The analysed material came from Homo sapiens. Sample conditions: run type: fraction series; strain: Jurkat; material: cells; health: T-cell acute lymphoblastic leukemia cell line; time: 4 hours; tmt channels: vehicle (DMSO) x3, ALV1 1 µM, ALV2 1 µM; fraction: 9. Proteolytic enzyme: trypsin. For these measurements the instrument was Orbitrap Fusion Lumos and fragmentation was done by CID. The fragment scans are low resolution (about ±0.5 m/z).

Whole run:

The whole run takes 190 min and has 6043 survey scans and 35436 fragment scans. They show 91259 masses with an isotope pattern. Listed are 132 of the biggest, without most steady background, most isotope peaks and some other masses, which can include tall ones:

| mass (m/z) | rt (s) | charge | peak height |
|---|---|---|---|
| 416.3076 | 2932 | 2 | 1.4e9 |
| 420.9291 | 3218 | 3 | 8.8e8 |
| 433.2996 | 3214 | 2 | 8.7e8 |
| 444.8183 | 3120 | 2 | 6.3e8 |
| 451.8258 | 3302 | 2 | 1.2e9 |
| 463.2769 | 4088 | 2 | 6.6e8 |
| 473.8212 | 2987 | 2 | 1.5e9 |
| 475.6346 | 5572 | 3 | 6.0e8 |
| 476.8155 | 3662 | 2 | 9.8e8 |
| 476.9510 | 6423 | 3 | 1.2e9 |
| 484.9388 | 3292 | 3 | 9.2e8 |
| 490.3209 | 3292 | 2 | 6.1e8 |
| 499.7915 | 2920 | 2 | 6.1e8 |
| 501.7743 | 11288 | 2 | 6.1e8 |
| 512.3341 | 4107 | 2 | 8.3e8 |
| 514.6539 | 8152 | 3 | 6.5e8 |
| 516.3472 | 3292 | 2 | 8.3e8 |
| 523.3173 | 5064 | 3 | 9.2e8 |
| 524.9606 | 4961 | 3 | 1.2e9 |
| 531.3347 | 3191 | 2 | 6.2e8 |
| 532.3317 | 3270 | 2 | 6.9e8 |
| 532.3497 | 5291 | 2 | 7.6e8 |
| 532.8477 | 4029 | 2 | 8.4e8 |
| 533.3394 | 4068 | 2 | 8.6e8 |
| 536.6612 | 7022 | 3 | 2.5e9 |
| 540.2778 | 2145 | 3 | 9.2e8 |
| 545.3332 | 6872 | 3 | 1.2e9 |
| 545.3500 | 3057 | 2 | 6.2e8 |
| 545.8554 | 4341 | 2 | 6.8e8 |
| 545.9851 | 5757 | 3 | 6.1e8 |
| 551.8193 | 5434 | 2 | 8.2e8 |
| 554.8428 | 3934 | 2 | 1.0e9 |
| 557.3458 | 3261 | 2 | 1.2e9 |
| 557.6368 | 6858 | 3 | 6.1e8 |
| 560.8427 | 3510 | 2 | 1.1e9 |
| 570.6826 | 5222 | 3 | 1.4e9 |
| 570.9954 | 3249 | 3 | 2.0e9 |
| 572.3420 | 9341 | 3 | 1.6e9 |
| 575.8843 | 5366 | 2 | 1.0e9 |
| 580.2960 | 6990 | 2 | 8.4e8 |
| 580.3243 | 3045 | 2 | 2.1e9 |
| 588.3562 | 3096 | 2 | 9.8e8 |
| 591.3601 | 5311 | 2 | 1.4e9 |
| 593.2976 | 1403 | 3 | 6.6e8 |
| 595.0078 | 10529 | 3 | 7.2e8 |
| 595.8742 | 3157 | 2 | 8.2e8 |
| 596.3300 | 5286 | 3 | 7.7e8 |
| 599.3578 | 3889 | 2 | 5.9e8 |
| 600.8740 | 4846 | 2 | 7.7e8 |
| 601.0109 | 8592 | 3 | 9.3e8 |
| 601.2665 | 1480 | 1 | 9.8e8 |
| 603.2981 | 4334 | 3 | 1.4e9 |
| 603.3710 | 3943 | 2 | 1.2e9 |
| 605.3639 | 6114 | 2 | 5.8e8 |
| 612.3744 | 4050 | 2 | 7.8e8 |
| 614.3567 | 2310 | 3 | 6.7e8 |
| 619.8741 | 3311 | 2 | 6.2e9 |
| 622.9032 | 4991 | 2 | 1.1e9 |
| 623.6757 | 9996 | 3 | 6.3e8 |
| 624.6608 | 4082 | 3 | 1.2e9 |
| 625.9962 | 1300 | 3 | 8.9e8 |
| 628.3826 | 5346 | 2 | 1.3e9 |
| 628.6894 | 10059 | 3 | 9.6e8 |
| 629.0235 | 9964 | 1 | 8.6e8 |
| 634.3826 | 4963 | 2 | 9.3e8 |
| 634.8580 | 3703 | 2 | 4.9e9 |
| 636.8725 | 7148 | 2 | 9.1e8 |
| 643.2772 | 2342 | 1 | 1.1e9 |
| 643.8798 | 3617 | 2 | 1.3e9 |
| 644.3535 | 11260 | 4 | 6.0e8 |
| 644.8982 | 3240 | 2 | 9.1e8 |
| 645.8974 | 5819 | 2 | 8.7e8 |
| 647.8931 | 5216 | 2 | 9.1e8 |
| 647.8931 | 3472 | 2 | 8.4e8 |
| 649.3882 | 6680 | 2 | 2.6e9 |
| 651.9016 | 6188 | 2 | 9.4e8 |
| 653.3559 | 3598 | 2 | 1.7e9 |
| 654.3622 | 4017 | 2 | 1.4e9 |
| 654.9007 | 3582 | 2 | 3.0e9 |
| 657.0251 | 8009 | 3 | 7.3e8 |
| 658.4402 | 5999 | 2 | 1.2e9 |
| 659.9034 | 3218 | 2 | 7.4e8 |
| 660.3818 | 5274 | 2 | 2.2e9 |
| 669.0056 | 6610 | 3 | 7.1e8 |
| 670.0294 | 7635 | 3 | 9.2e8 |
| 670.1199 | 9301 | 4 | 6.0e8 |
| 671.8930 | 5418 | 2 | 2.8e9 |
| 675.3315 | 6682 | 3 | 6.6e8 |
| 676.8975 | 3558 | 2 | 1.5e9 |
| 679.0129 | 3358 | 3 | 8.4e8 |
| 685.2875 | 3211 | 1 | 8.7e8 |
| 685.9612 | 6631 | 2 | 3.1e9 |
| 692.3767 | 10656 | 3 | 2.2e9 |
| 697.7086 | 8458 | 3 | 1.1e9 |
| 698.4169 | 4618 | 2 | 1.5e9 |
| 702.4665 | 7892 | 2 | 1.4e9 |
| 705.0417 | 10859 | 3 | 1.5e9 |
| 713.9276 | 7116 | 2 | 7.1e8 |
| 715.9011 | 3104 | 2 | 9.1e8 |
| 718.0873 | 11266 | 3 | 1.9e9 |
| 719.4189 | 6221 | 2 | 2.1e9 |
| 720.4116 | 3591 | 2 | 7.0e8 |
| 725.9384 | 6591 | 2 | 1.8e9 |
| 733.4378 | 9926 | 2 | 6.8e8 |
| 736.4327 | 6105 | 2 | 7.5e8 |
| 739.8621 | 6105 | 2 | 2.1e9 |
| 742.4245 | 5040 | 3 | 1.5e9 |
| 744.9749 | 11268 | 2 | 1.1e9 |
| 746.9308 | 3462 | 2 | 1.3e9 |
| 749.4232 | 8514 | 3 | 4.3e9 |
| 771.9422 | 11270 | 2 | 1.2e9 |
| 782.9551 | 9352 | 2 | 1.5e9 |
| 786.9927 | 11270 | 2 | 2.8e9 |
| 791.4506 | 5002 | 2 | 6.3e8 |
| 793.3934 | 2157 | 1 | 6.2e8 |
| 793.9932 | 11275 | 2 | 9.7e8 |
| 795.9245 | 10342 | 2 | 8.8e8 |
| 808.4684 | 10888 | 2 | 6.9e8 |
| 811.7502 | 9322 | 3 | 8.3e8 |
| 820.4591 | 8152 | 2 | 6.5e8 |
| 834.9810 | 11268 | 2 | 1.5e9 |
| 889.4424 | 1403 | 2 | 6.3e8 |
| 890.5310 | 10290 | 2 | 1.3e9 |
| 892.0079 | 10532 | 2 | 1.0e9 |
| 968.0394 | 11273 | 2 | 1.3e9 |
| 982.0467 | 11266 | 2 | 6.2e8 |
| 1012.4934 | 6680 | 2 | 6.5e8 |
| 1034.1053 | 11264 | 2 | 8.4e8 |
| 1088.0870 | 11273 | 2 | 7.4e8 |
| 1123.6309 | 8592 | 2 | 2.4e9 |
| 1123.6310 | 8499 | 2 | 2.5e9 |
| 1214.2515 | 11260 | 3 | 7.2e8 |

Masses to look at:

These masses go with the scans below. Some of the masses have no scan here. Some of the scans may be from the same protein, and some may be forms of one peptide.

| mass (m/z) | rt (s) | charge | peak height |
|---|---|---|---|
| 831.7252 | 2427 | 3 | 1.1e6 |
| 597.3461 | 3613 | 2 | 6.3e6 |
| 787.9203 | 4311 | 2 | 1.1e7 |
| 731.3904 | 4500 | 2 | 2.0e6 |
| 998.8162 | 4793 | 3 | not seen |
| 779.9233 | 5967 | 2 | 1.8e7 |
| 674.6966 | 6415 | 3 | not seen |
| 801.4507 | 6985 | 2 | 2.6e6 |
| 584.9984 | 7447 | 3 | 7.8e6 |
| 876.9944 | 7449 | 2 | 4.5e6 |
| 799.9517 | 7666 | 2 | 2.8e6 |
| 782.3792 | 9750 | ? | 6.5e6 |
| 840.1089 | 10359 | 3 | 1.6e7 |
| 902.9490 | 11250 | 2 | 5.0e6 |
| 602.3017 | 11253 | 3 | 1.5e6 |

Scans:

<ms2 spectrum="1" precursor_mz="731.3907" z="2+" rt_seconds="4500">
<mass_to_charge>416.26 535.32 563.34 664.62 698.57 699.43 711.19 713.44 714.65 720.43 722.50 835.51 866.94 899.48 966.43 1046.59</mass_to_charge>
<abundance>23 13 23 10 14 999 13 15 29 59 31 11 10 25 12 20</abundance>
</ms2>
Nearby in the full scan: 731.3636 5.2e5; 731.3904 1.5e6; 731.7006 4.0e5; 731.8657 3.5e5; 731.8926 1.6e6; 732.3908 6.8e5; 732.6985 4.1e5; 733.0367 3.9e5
Explained peaks: 416.26 b2, 535.32 a3, 563.34 b3, 699.43 b5-18, 722.50 prec-18^2, 899.48 y9, 1046.59 y10
Peptide matches: {"(+229.16)-GEFPGGLM(+15.99)GPVR": "60%"}
Protein: Ubiquitin carboxyl-terminal hydrolase 34 (USP34, Q70CQ2), if the peptide is right

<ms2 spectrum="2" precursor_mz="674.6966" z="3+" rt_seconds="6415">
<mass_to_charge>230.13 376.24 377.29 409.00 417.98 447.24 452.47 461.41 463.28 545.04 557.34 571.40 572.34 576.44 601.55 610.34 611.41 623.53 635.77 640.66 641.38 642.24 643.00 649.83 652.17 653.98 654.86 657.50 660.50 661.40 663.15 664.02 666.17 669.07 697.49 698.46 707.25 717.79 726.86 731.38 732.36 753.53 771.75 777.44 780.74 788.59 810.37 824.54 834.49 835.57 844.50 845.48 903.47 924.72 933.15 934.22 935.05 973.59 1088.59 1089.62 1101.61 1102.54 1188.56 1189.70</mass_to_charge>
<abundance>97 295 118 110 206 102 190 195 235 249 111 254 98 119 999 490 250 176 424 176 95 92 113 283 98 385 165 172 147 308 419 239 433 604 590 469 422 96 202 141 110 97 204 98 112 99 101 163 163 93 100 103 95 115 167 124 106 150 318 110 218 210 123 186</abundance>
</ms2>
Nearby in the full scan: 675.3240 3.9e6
Explained peaks: 376.24 y1, 417.98 y5^2, 461.41 y6^2, 463.28 y2, 571.40 b3, 572.34 b3+i, 610.34 y3, 611.41 y3+i, 663.15 b9^2, 669.07 prec-18^3, 697.49 y4, 707.25 b10^2, 726.86 y10^2, 731.38 b4, 834.49 y5, 835.57 y5+i, 844.50 b5, 1101.61 b7, 1188.56 b8
Peptide matches: {"(+229.16)-LLDC(+57.02)LQESHSFSK(+229.16)": "99%"}
Protein: Brefeldin A-inhibited guanine nucleotide-exchange protein 2 (ARFGEF2, Q9Y6D5)

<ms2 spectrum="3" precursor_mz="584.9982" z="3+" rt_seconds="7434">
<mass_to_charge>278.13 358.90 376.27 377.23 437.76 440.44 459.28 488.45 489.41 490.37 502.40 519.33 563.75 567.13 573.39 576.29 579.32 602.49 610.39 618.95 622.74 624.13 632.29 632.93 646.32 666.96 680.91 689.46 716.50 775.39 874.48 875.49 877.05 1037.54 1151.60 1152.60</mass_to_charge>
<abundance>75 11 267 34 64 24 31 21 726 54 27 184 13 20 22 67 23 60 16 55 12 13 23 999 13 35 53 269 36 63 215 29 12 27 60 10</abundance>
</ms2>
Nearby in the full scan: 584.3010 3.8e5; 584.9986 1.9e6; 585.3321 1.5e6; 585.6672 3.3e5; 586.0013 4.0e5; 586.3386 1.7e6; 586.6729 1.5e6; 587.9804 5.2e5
Explained peaks: 376.27 y1, 377.23 y1+i, 437.76 b6^2, 440.44 y5^2, 489.41 y2, 490.37 y2+i, 519.33 a3 or b7^2, 576.29 b8^2, 602.49 y3, 632.93 b9^2, 646.32 b4, 689.46 b10^2, 716.50 y4, 775.39 b5, 874.48 b6, 875.49 b6+i, 1037.54 b7, 1151.60 b8, 1152.60 b8+i
Peptide matches: {"(+229.16)-DSDVEVYNIIK(+229.16)": "99%"}
Protein: Serine hydroxymethyltransferase, cytosolic (SHMT1, P34896)

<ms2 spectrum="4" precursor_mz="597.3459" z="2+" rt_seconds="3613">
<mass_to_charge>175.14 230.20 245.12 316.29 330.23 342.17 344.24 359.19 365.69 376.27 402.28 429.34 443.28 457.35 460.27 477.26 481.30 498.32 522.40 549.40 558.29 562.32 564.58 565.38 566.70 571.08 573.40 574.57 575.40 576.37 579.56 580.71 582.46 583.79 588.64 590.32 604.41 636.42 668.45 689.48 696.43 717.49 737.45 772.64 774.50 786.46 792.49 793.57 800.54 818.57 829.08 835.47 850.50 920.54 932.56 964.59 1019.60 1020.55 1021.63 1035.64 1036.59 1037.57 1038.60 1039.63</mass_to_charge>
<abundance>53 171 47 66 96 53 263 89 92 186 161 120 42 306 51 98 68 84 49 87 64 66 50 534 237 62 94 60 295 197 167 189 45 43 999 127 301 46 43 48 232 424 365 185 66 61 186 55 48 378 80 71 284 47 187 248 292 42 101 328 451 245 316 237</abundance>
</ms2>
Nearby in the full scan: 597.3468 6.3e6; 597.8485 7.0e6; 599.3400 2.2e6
Explained peaks: 175.14 y1, 230.20 y4-18^2, 245.12 y2-17, 316.29 a1, 344.24 b1, 359.19 y3-17, 376.27 y3, 429.34 a2, 457.35 b2, 460.27 y4-17, 477.26 y4, 573.40 y5-17, 588.64 prec-18^2, 590.32 y5, 604.41 b3, 689.48 a4, 717.49 b4, 737.45 y6, 800.54 b5-18, 818.57 b5, 850.50 y7, 932.56 b6, 1019.60 b7, 1020.55 b7+i
Peptide matches: {"(+229.16)-NLFLTNSR": "99%"}
Protein: Chromatin-remodeling ATPase INO80 (INO80, Q9ULG1)

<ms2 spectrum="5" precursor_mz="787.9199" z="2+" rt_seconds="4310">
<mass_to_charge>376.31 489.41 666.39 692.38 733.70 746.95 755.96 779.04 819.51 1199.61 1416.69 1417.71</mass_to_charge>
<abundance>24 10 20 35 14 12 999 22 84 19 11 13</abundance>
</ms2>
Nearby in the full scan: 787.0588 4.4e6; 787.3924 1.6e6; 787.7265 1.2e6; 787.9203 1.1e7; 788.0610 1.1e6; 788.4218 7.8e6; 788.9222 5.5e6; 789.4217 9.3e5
Explained peaks: 376.31 y1, 489.41 y2, 779.04 prec-18^2, 819.51 y5, 1199.61 b8
Peptide matches: {"(+229.16)-YM(+15.99)TDGC(+57.02)LLK(+229.16)": "90%"}
Protein: Probable ATP-dependent RNA helicase DHX40 (DHX40, Q8IX18)

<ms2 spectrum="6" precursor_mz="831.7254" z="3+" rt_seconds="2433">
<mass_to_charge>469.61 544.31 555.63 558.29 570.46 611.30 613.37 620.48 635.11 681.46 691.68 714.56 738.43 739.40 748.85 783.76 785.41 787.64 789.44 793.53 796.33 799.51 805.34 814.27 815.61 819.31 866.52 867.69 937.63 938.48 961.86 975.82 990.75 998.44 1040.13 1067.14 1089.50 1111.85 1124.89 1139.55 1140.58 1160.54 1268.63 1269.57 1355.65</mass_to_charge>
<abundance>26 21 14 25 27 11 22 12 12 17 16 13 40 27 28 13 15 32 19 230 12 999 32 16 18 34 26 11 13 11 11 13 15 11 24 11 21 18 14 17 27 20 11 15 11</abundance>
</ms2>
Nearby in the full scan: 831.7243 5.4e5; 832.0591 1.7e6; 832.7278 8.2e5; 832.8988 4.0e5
Explained peaks: 544.31 y5, 558.29 b3, 570.46 y11^2, 738.43 y7, 748.85 y14^2, 785.41 b6-98, 799.51 prec-98^3, 805.34 b13-18^2, 866.52 y8, 867.69 y8+i, 1040.13 b18-98^2, 1139.55 y11, 1268.63 y12
Peptide matches: {"(+229.16)-QSLSS(+79.97)ADNLESDAQGHQVAAR": "45%", "(+229.16)-QSLS(+79.97)SADNLESDAQGHQVAAR": "45%", "(+229.16)-QS(+79.97)LSSADNLESDAQGHQVAAR": "10%"}
Localization is not certain.
Protein: Brefeldin A-inhibited guanine nucleotide-exchange protein 2 (ARFGEF2, Q9Y6D5)

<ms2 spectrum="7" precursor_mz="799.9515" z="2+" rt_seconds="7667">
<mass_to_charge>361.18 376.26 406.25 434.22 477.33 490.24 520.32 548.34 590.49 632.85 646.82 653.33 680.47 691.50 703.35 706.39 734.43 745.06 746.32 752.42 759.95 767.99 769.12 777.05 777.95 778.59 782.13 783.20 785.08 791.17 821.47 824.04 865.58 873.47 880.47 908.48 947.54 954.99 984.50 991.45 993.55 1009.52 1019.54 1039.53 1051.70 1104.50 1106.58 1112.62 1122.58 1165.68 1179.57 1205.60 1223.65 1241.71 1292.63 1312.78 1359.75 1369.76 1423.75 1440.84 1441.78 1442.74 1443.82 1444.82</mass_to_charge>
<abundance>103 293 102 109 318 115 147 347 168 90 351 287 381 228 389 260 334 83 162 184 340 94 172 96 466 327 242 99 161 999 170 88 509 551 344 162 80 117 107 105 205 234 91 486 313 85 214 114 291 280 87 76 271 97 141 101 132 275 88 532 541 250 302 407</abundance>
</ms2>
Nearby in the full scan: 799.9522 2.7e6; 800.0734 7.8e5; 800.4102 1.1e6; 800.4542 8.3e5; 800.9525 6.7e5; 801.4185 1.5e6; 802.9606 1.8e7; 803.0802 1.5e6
Explained peaks: 376.26 y1, 406.25 a2, 434.22 b2, 477.33 y2, 520.32 a3, 548.34 b3, 590.49 y3, 691.50 y4, 706.39 a4, 734.43 b4, 778.59 y5, 791.17 prec-18^2, 821.47 b5, 865.58 y6, 908.48 b6, 991.45 b7-18, 1009.52 b7, 1051.70 y7, 1122.58 b8, 1165.68 y8, 1205.60 b9-18, 1223.65 b9, 1312.78 y9
Peptide matches: {"(+229.16)-GFNWSSTLTK(+229.16)": "99%"}
Protein: Zinc finger protein 714 (ZNF714, Q96N38) (or a close relative)

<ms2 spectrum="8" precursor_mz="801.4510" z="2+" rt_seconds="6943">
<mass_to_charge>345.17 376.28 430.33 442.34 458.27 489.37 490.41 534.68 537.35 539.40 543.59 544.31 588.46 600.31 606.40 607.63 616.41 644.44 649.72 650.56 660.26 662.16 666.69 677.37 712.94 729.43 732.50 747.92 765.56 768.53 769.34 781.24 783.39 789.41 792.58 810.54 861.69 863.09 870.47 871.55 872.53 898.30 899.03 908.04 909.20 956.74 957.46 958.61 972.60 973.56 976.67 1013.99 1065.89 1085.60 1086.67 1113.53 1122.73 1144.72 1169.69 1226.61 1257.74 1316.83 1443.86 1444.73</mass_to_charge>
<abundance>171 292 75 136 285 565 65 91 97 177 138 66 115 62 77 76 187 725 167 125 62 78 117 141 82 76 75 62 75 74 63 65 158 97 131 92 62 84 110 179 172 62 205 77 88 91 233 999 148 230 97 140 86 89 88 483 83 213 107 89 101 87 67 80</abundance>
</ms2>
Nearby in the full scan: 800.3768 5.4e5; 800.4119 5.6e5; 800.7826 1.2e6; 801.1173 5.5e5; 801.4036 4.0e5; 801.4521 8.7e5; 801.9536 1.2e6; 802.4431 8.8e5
Explained peaks: 345.17 b1, 376.28 y1, 430.33 a2, 458.27 b2, 489.37 y2, 490.41 y2+i, 616.41 a3, 644.44 b3, 732.50 y4, 792.58 prec-18^2, 861.69 y5, 870.47 b5, 958.61 y6, 1085.60 a7, 1113.53 b7, 1144.72 y7, 1226.61 b8, 1257.74 y8
Peptide matches: {"(+229.16)-DLWPEQDIK(+229.16)": "99%"}
Protein: Zinc finger protein 714 (ZNF714, Q96N38) (or a close relative)

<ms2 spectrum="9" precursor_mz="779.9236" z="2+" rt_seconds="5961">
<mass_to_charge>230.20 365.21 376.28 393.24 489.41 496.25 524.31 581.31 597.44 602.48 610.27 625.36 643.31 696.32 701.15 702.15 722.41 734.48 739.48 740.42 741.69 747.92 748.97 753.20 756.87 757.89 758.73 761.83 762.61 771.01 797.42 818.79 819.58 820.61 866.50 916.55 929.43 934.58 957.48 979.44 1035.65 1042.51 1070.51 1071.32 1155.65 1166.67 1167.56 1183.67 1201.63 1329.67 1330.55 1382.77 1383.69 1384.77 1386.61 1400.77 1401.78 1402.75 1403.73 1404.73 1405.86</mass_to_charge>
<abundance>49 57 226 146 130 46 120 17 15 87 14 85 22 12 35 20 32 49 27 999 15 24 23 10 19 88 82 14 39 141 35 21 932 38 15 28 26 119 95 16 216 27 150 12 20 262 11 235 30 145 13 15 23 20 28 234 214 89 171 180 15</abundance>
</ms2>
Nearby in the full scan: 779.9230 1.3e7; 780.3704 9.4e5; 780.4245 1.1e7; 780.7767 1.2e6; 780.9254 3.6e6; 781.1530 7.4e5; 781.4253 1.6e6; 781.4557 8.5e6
Relative to scan 5, the neutral mass is about 15.99 Da lighter. Shared peaks include that scan's y1, y2 and y5. Moved by the same mass: that scan's b8 to 1183.67.
Explained peaks: 365.21 a1, 376.28 y1, 393.24 b1, 489.41 y2, 496.25 a2, 524.31 b2, 602.48 y3, 625.36 b3, 722.41 b4-18, 740.42 b4, 762.61 y4, 771.01 prec-18^2, 797.42 b5, 819.58 y5, 820.61 y5+i, 916.55 y6-18, 929.43 a6, 934.58 y6, 957.48 b6, 1035.65 y7, 1042.51 a7, 1070.51 b7, 1071.32 b7+i, 1166.67 y8, 1167.56 y8+i, 1183.67 b8
Peptide matches: {"(+229.16)-YMTDGC(+57.02)LLK(+229.16)": "99%"}
Protein: Probable ATP-dependent RNA helicase DHX40 (DHX40, Q8IX18)

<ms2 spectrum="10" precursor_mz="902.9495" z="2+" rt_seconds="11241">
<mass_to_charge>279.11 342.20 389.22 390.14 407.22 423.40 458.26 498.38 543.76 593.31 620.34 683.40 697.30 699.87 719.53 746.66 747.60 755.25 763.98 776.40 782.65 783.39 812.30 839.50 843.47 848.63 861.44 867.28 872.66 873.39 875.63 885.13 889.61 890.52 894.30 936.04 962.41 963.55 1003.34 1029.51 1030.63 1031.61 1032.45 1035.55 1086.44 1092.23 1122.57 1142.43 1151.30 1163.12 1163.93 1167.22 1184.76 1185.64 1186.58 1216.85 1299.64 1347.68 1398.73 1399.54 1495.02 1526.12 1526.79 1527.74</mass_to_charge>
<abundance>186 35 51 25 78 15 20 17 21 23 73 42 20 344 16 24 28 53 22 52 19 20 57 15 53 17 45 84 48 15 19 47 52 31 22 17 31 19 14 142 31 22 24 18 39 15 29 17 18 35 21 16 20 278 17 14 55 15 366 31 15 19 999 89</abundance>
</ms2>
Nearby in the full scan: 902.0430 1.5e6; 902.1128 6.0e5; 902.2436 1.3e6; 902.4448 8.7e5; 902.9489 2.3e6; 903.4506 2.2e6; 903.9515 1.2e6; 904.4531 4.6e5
Explained peaks: 279.11 y2, 389.22 y3-18, 407.22 y3, 458.26 b2, 620.34 y5, 683.40 b4, 776.40 y7, 843.47 b5, 962.41 y8, 963.55 y8+i, 1029.51 b6, 1030.63 b6+i, 1086.44 b7, 1122.57 y9, 1185.64 b8, 1186.58 b8+i, 1299.64 b9, 1398.73 b10, 1399.54 b10+i, 1526.79 b11, 1527.74 b11+i
Peptide matches: {"(+229.16)-LDPQC(+57.02)WGVNVQPY": "99%"}
Protein: Serine hydroxymethyltransferase, cytosolic (SHMT1, P34896)

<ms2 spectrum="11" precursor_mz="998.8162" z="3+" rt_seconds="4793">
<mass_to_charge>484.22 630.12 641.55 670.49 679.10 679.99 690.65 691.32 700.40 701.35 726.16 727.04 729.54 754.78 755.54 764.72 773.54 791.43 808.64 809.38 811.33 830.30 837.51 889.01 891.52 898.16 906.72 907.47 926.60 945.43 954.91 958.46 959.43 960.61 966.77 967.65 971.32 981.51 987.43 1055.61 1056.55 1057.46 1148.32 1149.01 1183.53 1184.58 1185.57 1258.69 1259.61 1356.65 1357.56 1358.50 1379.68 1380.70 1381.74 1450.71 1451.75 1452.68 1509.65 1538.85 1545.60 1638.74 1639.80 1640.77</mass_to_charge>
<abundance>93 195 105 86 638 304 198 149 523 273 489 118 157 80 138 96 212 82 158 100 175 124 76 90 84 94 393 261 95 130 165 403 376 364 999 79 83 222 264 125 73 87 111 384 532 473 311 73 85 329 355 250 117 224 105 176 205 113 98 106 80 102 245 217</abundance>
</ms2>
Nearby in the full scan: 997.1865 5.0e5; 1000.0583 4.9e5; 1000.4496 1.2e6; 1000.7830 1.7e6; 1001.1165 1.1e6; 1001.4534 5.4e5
Explained peaks: 630.12 y10-98^2 or y9^2, 679.10 y10^2, 700.40 b5, 701.35 b5+i, 726.16 b12^2, 729.54 y11^2, 791.43 y5, 808.64 y13^2, 906.72 y15^2, 926.60 b7, 958.46 y6, 1055.61 b8, 1056.55 b8+i, 1057.46 y7, 1148.32 y19^2, 1183.53 b9, 1184.58 b9+i, 1258.69 y10-98, 1259.61 y9, 1356.65 y10, 1379.68 b11, 1450.71 b12, 1638.74 b14
Peptide matches: {"(+229.16)-AGDNIPEEQPVASTPTTVS(+79.97)DGENK(+229.16)": "95%"}
Protein: Thioredoxin-related transmembrane protein 2 (TMX2, Q9Y320)

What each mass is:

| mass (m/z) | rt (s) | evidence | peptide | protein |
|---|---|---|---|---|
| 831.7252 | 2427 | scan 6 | (+229.16)-QSLSS(+79.97)ADNLESDAQGHQVAAR (site uncertain) | ARFGEF2 |
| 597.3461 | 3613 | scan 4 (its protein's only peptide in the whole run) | (+229.16)-NLFLTNSR | INO80 (rests on one peptide) |
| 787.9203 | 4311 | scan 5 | (+229.16)-YM(+15.99)TDGC(+57.02)LLK(+229.16) | DHX40 |
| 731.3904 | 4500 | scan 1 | (+229.16)-GEFPGGLM(+15.99)GPVR (uncertain) | USP34, if the peptide is right |
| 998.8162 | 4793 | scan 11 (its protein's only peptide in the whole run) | (+229.16)-AGDNIPEEQPVASTPTTVS(+79.97)DGENK(+229.16) | TMX2 (rests on one peptide) |
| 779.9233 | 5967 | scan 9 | (+229.16)-YMTDGC(+57.02)LLK(+229.16) | DHX40 |
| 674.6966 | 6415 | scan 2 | (+229.16)-LLDC(+57.02)LQESHSFSK(+229.16) | ARFGEF2 |
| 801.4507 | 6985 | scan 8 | (+229.16)-DLWPEQDIK(+229.16) | ZNF714 (or a close relative) |
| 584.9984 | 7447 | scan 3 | (+229.16)-DSDVEVYNIIK(+229.16) | SHMT1 |
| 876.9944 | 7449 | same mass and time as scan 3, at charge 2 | (+229.16)-DSDVEVYNIIK(+229.16) | SHMT1 |
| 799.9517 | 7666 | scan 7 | (+229.16)-GFNWSSTLTK(+229.16) | ZNF714 (or a close relative) |
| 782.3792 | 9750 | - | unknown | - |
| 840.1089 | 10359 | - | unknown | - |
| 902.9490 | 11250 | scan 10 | (+229.16)-LDPQC(+57.02)WGVNVQPY | SHMT1 |
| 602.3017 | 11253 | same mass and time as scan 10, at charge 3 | (+229.16)-LDPQC(+57.02)WGVNVQPY | SHMT1 |

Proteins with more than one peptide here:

- Scans 2 and 6: 2 peptides of Brefeldin A-inhibited guanine nucleotide-exchange protein 2 (ARFGEF2, Q9Y6D5). These scans cover residues 345-365 and 1614-1626 of its 1785 residues.
- Scans 3 and 10: 2 peptides of Serine hydroxymethyltransferase, cytosolic (SHMT1, P34896). These scans cover residues 28-38 and 106-118 of its 483 residues.
- Scans 7 and 8: 2 peptides of Zinc finger protein 714 (ZNF714, Q96N38). These scans cover residues 56-64 and 320-329 of its 554 residues. Each could also come from a close relative.